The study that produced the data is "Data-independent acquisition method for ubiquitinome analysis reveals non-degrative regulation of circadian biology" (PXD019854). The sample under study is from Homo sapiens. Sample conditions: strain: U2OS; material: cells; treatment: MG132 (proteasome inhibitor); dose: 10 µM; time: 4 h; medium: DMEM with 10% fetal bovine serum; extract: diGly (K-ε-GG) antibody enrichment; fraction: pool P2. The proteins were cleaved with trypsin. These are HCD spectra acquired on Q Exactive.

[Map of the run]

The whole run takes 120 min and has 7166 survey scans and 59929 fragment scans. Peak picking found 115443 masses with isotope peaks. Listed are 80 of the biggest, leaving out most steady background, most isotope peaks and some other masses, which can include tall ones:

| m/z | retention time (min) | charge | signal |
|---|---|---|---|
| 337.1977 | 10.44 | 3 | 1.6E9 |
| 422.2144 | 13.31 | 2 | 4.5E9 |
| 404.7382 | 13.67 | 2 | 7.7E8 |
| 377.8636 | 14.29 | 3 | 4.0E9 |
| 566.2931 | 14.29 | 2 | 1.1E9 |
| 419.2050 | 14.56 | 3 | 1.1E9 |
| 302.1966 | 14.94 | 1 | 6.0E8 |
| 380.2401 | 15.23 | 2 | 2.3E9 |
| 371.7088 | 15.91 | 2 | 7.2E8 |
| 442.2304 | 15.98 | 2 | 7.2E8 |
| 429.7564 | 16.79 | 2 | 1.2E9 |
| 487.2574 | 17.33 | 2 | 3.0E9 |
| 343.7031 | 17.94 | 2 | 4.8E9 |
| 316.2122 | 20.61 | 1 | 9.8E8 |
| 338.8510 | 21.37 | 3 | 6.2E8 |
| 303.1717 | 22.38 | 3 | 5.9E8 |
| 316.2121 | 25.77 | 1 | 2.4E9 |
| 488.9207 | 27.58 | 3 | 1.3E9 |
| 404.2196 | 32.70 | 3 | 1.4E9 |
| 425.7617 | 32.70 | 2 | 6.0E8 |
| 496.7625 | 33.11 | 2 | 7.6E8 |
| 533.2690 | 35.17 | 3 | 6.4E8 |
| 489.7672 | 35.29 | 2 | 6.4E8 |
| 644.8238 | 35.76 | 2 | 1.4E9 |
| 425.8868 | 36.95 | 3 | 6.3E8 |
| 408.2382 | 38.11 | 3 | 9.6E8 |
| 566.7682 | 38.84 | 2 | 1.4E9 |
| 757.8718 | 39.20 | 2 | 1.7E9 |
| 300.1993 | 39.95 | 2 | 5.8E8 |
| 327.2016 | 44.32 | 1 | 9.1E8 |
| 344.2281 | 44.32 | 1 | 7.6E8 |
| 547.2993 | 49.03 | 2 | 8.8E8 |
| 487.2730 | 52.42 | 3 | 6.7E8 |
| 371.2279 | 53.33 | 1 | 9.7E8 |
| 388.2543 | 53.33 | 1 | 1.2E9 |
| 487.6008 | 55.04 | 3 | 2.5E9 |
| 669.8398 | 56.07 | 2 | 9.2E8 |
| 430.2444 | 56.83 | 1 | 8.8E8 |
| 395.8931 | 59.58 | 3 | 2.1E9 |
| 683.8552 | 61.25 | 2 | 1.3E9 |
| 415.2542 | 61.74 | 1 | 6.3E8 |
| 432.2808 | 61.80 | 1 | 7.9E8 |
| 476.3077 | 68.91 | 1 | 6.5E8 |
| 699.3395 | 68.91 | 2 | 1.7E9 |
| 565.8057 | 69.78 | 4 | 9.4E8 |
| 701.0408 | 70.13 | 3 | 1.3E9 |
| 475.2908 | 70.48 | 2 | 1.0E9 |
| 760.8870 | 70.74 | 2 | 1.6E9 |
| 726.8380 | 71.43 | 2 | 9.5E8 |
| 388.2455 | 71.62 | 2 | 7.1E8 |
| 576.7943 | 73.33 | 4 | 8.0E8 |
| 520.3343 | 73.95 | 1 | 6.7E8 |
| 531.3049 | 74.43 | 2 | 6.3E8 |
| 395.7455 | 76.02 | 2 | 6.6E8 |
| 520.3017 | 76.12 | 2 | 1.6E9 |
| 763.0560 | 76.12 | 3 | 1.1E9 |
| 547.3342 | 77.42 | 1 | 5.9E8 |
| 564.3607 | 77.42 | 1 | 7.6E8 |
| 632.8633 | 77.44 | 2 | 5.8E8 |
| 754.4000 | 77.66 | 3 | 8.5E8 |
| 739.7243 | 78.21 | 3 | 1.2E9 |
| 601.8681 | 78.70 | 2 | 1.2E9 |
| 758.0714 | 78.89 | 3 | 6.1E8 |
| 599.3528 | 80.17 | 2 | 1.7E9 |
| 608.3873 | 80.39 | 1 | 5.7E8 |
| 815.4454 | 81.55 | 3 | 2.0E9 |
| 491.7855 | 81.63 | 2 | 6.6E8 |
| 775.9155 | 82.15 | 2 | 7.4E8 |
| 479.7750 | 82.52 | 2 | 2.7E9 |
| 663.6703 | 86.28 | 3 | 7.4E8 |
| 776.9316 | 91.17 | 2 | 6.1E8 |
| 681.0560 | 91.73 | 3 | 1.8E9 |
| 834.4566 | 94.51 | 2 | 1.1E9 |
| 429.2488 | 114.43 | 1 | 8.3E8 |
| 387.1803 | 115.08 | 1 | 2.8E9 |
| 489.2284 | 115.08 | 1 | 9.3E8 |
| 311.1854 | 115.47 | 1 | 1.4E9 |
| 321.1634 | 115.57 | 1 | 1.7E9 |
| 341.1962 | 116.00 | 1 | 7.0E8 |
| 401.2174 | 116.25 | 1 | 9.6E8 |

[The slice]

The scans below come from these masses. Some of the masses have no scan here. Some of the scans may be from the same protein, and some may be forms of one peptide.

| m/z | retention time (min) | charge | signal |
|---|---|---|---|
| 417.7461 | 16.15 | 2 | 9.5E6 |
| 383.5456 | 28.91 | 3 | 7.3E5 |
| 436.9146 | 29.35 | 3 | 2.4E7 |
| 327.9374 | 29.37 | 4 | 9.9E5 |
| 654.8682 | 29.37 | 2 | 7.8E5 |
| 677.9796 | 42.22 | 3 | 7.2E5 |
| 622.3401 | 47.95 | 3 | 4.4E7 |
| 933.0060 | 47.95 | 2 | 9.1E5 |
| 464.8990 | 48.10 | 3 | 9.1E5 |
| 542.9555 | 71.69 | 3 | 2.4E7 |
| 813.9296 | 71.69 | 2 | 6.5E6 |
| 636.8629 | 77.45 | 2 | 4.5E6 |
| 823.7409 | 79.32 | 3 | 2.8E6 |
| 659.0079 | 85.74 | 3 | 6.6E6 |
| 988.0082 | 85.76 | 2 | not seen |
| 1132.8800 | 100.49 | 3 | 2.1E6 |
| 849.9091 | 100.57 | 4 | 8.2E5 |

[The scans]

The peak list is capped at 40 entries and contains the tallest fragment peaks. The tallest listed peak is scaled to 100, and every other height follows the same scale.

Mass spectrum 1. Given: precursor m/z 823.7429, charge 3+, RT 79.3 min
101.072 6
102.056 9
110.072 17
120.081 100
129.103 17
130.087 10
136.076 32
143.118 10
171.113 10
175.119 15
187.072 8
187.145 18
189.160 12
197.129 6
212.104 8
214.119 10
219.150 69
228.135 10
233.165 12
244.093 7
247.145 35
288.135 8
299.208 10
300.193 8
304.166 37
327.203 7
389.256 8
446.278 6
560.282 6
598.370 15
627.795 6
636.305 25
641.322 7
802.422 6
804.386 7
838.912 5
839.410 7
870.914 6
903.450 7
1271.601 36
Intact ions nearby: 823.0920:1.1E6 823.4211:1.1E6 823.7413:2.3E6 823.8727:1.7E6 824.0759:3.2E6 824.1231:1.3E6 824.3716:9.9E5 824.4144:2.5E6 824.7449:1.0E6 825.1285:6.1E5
Peptide call: FVGLGVFVDTYPNEEK(+114.04)QQER
Match confidence: good
Close rivals: none
Interpreted peaks:
120.081,imm(F)
219.150,a2
304.166,b3
1271.601,y9
247.145,b2
136.076,imm(Y)
636.305,y9++
175.119,y1
228.135,int. GLG
143.118,int. GL-CO
171.113,int. GL
102.056,imm(E)
212.104,int. PN
327.203,int. VGLG
244.093,int. NE
627.795,y9-NH3++
101.072,imm(Q)
802.422,y5
560.282,y4

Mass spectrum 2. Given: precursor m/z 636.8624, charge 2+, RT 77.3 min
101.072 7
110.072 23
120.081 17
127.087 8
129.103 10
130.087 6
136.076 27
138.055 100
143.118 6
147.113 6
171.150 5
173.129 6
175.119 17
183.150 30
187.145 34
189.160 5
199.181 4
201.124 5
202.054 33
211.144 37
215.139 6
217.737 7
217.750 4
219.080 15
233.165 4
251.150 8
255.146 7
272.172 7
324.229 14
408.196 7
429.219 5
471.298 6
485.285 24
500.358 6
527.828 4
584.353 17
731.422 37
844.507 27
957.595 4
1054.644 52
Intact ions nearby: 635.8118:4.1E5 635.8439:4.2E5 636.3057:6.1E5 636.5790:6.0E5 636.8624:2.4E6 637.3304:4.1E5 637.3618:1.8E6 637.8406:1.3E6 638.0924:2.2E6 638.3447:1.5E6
Peptide call: AM(+15.99)PLIFVGGVPR
Match confidence: firm
Close rivals: none
Interpreted peaks:
1054.644,y10
731.422,y7
844.507,y8
485.285,y5
175.119,y1
120.081,imm(F)
584.353,y6
219.080,b2
324.229,int. PLI
272.172,y2
255.146,y2-NH3
471.298,int. PLIF
429.219,b4
957.595,y9
527.828,y10++

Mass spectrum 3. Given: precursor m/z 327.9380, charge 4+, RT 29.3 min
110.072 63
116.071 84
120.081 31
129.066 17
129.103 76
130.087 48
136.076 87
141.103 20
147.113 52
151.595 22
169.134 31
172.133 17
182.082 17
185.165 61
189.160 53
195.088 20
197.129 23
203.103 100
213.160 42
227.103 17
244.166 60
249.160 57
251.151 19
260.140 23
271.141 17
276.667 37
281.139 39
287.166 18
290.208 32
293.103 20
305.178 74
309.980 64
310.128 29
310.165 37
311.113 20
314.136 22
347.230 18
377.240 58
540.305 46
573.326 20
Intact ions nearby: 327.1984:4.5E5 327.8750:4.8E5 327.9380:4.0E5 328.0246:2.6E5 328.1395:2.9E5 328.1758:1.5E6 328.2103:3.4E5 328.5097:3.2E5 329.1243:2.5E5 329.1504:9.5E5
Peptide call: HGSK(+114.04)LVPESLK
Match confidence: good
Close rivals: none
Interpreted peaks:
129.103,y1-H2O
110.072,imm(H)
147.113,y1
130.087,y1-NH3
573.326,y5
195.088,b2
347.230,y3
287.166,y5++

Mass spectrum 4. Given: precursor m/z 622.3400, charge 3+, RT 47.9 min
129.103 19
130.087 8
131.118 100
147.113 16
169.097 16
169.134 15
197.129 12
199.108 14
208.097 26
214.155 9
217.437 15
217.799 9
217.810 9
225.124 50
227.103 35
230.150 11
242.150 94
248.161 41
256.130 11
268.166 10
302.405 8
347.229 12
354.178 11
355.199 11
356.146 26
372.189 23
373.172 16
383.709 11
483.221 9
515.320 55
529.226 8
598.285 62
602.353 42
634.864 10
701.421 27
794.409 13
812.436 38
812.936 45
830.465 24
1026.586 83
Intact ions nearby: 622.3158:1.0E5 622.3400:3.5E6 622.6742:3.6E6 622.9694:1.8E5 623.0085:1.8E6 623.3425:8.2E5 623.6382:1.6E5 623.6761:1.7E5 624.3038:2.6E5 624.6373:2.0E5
Peptide call: IQPEEK(+114.04)PVEVSPAVTK
Match confidence: firm
Close rivals: none
Interpreted peaks:
242.150,b2
1026.586,y10
598.285,int. PEEK(+114.04)
515.320,y5
225.124,b2-NH3
812.936,y14++ 13C
602.353,y6
248.161,y2
812.436,y14++
227.103,int. PE
701.421,y7
356.146,int. PEE
830.465,y8
372.189,int. EK(+114.04)
129.103,y1-H2O
169.097,int. PA
147.113,y1
169.134,int. PV-CO
199.108,int. PE-CO
794.409,int. PEEK(+114.04)PV
347.229,y3
197.129,int. PV
355.199,int. VSPA
230.150,y2-H2O
354.178,int. EK(+114.04)-H2O
256.130,int. SPA
268.166,int. PAV
634.864,y11++
214.155,a2
130.087,y1-NH3

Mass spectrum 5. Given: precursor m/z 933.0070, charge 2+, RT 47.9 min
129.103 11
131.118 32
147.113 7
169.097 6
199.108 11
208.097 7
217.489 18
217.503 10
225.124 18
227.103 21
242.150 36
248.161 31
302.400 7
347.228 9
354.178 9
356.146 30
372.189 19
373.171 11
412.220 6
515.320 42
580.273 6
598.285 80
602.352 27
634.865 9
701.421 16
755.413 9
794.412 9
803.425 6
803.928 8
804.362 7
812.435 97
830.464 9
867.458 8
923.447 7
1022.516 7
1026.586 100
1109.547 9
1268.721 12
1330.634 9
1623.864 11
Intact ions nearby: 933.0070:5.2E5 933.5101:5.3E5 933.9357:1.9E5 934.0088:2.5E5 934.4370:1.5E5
Same neutral mass as scan 4, in a different charge state and at about the same time. The peaks in common include scan 4's y3, y5, y6, y7, y8, y10, y11++ and y14++.
Peptide call: IQPEEK(+114.04)PVEVSPAVTK
Match confidence: firm
Close rivals: none
Interpreted peaks:
1026.586,y10
812.435,y14++
598.285,int. PEEK(+114.04)
515.320,y5
242.150,b2
248.161,y2
356.146,int. PEE
602.352,y6
227.103,int. PE
372.189,int. EK(+114.04)
225.124,b2-NH3
701.421,y7
1268.721,y11
199.108,int. PE-CO
129.103,y1-H2O
1623.864,y14
830.464,y8
354.178,int. EK(+114.04)-H2O
347.228,y3
634.865,y11++
867.458,y15-H2O++
803.928,y14-NH3++
147.113,y1
169.097,int. PA
803.425,y14-H2O++

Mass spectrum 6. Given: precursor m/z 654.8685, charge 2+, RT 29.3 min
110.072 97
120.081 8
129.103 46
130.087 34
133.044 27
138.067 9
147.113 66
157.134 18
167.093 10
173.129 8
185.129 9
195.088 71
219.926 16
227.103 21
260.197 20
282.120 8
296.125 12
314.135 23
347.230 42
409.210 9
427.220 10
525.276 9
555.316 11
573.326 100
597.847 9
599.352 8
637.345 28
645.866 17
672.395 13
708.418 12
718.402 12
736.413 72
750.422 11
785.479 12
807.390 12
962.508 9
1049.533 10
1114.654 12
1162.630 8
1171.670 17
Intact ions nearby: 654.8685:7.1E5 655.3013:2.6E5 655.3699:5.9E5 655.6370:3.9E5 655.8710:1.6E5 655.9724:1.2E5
Same neutral mass as scan 3, at another charge and at about the same time. Shared peaks include that scan's b2, y1, y3 and y5.
Peptide call: HGSK(+114.04)LVPESLK
Match confidence: firm
Close rivals: none
Interpreted peaks:
573.326,y5
110.072,imm(H)
736.413,b6
195.088,b2
147.113,y1
129.103,y1-H2O
347.230,y3
130.087,y1-NH3
637.345,b5
314.135,int. PES
227.103,int. PE
260.197,y2
1171.670,y10
645.866,parent-H2O++
672.395,y6
708.418,a6
296.125,int. PES-H2O
785.479,y7
718.402,b6-H2O
1114.654,y9
555.316,y5-H2O
1049.533,b9
427.220,int. PESL
167.093,a2
962.508,b8
525.276,b9++
282.120,b3
1162.630,b10

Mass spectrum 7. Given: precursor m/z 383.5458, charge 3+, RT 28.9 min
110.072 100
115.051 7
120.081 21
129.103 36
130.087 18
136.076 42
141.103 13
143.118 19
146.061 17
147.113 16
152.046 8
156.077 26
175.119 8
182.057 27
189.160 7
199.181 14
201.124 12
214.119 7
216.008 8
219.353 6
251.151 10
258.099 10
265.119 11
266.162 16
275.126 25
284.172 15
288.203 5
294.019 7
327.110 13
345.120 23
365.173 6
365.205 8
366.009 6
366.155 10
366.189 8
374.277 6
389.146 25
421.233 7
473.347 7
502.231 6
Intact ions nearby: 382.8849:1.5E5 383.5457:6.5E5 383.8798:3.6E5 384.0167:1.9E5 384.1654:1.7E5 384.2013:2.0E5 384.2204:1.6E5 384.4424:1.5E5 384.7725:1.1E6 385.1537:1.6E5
Peptide call: unidentified

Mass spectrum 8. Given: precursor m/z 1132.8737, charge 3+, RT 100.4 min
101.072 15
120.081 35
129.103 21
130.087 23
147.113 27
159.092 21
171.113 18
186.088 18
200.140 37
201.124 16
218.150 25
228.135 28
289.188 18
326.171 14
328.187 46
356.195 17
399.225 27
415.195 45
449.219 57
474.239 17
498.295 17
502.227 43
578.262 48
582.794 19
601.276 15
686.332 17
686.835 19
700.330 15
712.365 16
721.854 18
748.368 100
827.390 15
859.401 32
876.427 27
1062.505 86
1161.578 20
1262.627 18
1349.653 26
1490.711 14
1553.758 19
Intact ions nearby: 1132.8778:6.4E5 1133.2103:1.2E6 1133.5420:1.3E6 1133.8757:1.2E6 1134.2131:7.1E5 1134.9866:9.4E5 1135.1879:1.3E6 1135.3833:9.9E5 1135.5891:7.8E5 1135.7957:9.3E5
Peptide call: DGK(+114.04)SPLDGAM(+15.99)VVAASSVQGFSTVWQGLEC(+57.02)AAK
Match confidence: good
Close rivals: none
Interpreted peaks:
748.368,y7
1062.505,y9
449.219,y4
578.262,y5
415.195,b3
502.227,b4
200.140,y2-H2O
120.081,imm(F)
859.401,y8-NH3
228.135,int. VQ
876.427,y8
147.113,y1
1349.653,y12
218.150,y2
130.087,y1-NH3
159.092,imm(W)
129.103,y1-H2O
1161.578,y10
1553.758,y14
686.835,b13++ 13C
1262.627,y11
721.854,b14++
171.113,int. VA
186.088,int. QG
289.188,y3
686.332,b13++
474.239,int. STVW
201.124,y2-NH3
712.365,b6
827.390,b7
601.276,b11++
101.072,imm(Q)
326.171,int. PLD

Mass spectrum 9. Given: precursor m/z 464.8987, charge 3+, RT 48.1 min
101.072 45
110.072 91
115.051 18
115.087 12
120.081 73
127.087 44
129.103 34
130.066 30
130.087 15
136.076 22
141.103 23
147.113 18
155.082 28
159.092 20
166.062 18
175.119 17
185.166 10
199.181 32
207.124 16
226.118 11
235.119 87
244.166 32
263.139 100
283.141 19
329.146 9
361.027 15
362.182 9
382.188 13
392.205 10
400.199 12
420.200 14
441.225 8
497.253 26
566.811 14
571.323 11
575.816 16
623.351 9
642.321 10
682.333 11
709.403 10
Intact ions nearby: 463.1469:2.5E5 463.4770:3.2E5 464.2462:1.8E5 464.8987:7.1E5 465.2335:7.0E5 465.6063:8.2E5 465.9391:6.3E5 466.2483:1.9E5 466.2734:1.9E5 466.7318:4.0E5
Peptide call: GPQWK(+114.04)ANPHPF
Match confidence: firm
Close rivals: none
Interpreted peaks:
263.139,y2
110.072,imm(H)
235.119,int. PH
120.081,imm(F)
101.072,imm(Q)
127.087,a2
155.082,b2
497.253,y4
159.092,imm(W)
283.141,b3
207.124,int. PH-CO
420.200,int. ANPH
382.188,y3-H2O
400.199,y3
682.333,y6
226.118,int. PQ

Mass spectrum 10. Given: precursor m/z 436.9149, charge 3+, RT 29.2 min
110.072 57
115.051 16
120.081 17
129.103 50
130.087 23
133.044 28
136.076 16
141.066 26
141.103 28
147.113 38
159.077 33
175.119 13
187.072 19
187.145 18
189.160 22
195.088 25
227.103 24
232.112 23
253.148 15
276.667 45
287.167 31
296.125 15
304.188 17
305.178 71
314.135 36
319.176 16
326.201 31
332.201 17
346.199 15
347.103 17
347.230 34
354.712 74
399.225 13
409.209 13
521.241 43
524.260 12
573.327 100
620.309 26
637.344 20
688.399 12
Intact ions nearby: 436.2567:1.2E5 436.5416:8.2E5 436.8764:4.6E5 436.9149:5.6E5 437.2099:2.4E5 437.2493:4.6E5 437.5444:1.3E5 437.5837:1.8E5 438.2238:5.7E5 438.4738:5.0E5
Same neutral mass as scan 3, in a different charge state and at about the same time. The peaks in common include that scan's b2, y1, y3, y5 and y5++.
Peptide call: HGSK(+114.04)LVPESLK
Match confidence: firm
Close rivals: none
Interpreted peaks:
573.327,y5
110.072,imm(H)
129.103,y1-H2O
147.113,y1
314.135,int. PES
347.230,y3
287.167,y5++
195.088,b2
130.087,y1-NH3
637.344,b5
319.176,b5++
296.125,int. PES-H2O
524.260,b4

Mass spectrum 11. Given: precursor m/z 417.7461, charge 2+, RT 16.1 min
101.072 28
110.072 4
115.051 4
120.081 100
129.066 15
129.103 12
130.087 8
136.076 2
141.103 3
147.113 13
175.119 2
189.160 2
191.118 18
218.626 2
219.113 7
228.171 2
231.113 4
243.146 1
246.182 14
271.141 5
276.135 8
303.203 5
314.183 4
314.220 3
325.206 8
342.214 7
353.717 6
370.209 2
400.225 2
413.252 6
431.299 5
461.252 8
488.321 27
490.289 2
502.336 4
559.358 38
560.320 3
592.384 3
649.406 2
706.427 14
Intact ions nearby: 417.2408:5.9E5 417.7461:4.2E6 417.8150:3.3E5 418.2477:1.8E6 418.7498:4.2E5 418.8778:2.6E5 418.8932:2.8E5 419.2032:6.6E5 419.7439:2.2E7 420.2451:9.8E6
Peptide call: GAFAK(+114.04)VK
Match confidence: good
Close rivals: none
Interpreted peaks:
120.081,imm(F)
559.358,y4
101.072,a2
488.321,y3
191.118,int. AF-CO
129.066,b2
706.427,y5
246.182,y2
147.113,y1
129.103,y1-H2O
276.135,b3
130.087,y1-NH3
461.252,int. FAK(+114.04)
219.113,int. AF
342.214,int. K(+114.04)V
353.717,y5++
413.252,int. AK(+114.04)V
314.183,int. AK(+114.04)
314.220,int. K(+114.04)V-CO
560.320,int. FAK(+114.04)V
228.171,y2-H2O

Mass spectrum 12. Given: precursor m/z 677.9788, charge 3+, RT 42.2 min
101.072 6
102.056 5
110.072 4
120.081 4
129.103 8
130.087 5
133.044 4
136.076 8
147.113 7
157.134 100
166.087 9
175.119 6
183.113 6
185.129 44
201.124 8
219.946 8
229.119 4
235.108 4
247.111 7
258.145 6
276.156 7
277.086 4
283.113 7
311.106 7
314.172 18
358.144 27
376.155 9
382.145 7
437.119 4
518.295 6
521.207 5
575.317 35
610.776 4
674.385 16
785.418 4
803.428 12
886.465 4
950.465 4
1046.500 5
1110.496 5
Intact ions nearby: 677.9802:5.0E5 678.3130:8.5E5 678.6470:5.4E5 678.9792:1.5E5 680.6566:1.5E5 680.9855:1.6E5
Peptide call: AIEVM(+15.99)YAQC(+57.02)M(+15.99)EVGK(+114.04)EK
Match confidence: firm
Close rivals: none
Interpreted peaks:
157.134,a2
185.129,b2
575.317,y4
358.144,int. EVM(+15.99)-H2O
314.172,b3
674.385,y5
803.428,y6
376.155,int. EVM(+15.99)
201.124,int. EV-CO
129.103,y1-H2O
136.076,imm(Y)
247.111,int. VM(+15.99)
283.113,int. M(+15.99)Y-CO
382.145,int. M(+15.99)YA
147.113,y1
311.106,int. M(+15.99)Y
276.156,y2
101.072,imm(Q)
258.145,y2-H2O
518.295,y3
1046.500,y8-CH4SO
102.056,imm(E)
130.087,y1-NH3
1110.496,y8
229.119,int. EV
133.044,imm(C(cam))
437.119,int. C(+57.02)M(+15.99)E
610.776,y9-H2O++
950.465,y7
277.086,int. M(+15.99)E
235.108,int. YA
886.465,y7-CH4SO
785.418,y6-H2O

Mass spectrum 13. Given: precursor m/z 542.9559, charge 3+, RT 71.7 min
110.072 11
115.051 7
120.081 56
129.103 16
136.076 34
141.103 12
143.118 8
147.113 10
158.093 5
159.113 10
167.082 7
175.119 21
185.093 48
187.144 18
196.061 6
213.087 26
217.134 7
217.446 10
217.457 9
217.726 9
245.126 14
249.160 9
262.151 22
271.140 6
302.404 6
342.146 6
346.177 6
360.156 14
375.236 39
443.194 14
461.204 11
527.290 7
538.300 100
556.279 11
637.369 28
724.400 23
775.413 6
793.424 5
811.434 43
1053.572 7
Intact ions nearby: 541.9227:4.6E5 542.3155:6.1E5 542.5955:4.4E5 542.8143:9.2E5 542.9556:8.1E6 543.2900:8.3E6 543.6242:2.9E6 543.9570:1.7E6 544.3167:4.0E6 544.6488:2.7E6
Peptide call: DPFTLK(+114.04)SSVYLSR
Match confidence: firm
Close rivals: none
Interpreted peaks:
538.300,y4
120.081,imm(F)
185.093,a2
811.434,y7
375.236,y3
136.076,imm(Y)
637.369,y5
213.087,b2
724.400,y6
262.151,y2
175.119,y1
360.156,b3
443.194,b4-H2O
245.126,y2-NH3
461.204,b4
556.279,b5-H2O
527.290,y8++
1053.572,y8
342.146,b3-H2O
346.177,int. PFT
158.093,y1-NH3
793.424,y7-H2O

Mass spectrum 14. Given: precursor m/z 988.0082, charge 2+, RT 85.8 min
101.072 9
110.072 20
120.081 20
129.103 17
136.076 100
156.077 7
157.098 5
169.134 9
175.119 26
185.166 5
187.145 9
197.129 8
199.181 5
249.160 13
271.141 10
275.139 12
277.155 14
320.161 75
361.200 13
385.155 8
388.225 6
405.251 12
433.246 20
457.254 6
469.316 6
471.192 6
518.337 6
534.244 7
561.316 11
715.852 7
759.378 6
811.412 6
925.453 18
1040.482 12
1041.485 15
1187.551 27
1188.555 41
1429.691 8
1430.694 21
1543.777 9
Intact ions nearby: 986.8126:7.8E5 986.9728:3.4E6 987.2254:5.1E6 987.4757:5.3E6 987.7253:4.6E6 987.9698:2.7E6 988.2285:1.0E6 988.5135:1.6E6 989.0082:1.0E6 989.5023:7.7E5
Peptide call: GVYLLK(+114.04)FDNSYSLWR
Match confidence: firm
Close rivals: none
Interpreted peaks:
136.076,imm(Y)
320.161,b3
1187.551,y9
175.119,y1
433.246,b4
120.081,imm(F)
925.453,y7
129.103,a2
1041.485,y8 13C
277.155,int. YL
249.160,int. YL-CO
361.200,y2
405.251,a4
1040.482,y8
561.316,y4
1429.691,y10
469.316,int. LLK(+114.04)
457.254,y3-NH3
811.412,y6
157.098,b2

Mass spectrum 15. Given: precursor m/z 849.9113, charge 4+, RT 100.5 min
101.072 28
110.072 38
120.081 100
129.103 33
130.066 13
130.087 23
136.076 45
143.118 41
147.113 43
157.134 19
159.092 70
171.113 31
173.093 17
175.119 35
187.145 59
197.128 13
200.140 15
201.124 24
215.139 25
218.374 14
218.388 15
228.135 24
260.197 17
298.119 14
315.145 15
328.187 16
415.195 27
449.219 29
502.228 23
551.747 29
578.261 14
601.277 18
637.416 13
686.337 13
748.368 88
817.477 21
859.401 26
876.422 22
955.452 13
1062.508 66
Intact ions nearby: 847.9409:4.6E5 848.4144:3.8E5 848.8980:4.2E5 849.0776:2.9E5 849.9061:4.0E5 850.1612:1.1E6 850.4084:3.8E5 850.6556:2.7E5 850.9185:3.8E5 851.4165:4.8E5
The same neutral mass as scan 8, in a different charge state and at about the same time. Recurring here: scan 8's b11++, b13++, y1, y4, y5, y7, y8 and y9.
Peptide call: DGK(+114.04)SPLDGAM(+15.99)VVAASSVQGFSTVWQGLEC(+57.02)AAK
Match confidence: good
Close rivals: none
Interpreted peaks:
120.081,imm(F)
748.368,y7
159.092,imm(W)
1062.508,y9
147.113,y1
143.118,int. VA-CO
129.103,y1-H2O
171.113,int. VA
449.219,y4
551.747,b10++
101.072,imm(Q)
415.195,b3
859.401,y8-NH3
228.135,int. VQ
201.124,y2-NH3
130.087,y1-NH3
502.228,b4
876.422,y8
601.277,b11++
315.145,int. WQ
200.140,y2-H2O
578.261,y5
955.452,b9
686.337,b13++

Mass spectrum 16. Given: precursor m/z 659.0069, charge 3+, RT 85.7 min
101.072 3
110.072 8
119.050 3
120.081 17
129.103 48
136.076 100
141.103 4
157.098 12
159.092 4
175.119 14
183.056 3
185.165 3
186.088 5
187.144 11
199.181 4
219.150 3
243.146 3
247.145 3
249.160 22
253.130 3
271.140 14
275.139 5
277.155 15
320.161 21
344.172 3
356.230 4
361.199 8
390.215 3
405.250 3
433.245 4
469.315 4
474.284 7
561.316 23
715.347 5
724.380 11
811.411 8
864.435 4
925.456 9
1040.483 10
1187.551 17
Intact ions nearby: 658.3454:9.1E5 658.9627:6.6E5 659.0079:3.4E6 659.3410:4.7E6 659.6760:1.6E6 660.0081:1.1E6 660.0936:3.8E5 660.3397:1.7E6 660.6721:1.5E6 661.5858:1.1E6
The same neutral mass as scan 14, at another charge and at about the same time. The peaks in common include scan 14's b4, y1, y2, y4, y6, y7, y8 and y9.
Peptide call: GVYLLK(+114.04)FDNSYSLWR
Match confidence: firm
Close rivals: none
Interpreted peaks:
136.076,imm(Y)
129.103,a2
561.316,y4
249.160,int. YL-CO
320.161,b3
1187.551,y9
120.081,imm(F)
277.155,int. YL
175.119,y1
157.098,b2
724.380,y5
1040.483,y8
925.456,y7
361.199,y2
811.411,y6
474.284,y3
715.347,y10++
356.230,int. LK(+114.04)
433.245,b4
469.315,int. LLK(+114.04)
159.092,imm(W)
405.250,a4
344.172,y2-NH3
390.215,int. K(+114.04)F

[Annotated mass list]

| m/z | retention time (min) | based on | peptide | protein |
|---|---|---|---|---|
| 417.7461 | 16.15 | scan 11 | GAFAK(+114.04)VK | SNX33 |
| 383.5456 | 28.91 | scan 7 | unknown | - |
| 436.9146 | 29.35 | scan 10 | HGSK(+114.04)LVPESLK | SPART |
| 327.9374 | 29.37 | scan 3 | HGSK(+114.04)LVPESLK | SPART |
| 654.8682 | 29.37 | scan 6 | HGSK(+114.04)LVPESLK | SPART |
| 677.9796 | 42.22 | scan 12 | AIEVM(+15.99)YAQC(+57.02)M(+15.99)EVGK(+114.04)EK | TPST2 |
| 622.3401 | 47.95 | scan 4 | IQPEEK(+114.04)PVEVSPAVTK | SPART |
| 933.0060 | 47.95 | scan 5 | IQPEEK(+114.04)PVEVSPAVTK | SPART |
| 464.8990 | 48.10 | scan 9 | GPQWK(+114.04)ANPHPF | SNX33 |
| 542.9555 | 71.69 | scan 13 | DPFTLK(+114.04)SSVYLSR | TPST2 |
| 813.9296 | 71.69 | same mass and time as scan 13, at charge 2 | DPFTLK(+114.04)SSVYLSR | TPST2 |
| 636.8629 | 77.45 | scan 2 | AM(+15.99)PLIFVGGVPR | TPST2 |
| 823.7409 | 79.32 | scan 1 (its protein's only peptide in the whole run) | FVGLGVFVDTYPNEEK(+114.04)QQER | LMAN2L (rests on one peptide) |
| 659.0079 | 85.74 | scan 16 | GVYLLK(+114.04)FDNSYSLWR | ACBD3 |
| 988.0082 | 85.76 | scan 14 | GVYLLK(+114.04)FDNSYSLWR | ACBD3 |
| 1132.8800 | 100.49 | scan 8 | DGK(+114.04)SPLDGAM(+15.99)VVAASSVQGFSTVWQGLEC(+57.02)AAK | SPART |
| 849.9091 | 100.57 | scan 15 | DGK(+114.04)SPLDGAM(+15.99)VVAASSVQGFSTVWQGLEC(+57.02)AAK | SPART |

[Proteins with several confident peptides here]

- Scans 2, 12 and 13: 3 peptides of Protein-tyrosine sulfotransferase 2 (TPST2, O60704). These scans cover residues 67-78, 159-171 and 217-232 of its 377 residues.
- Scans 3, 4, 5, 6, 8, 10 and 15: 3 peptides of Spartin (SPART, Q8N0X7). These scans cover residues 460-475, 516-526 and 530-561 of its 666 residues.
- Scans 9 and 11: 2 peptides of Sorting nexin-33 (SNX33, Q8WV41). These scans cover residues 220-230 and 491-497 of its 574 residues.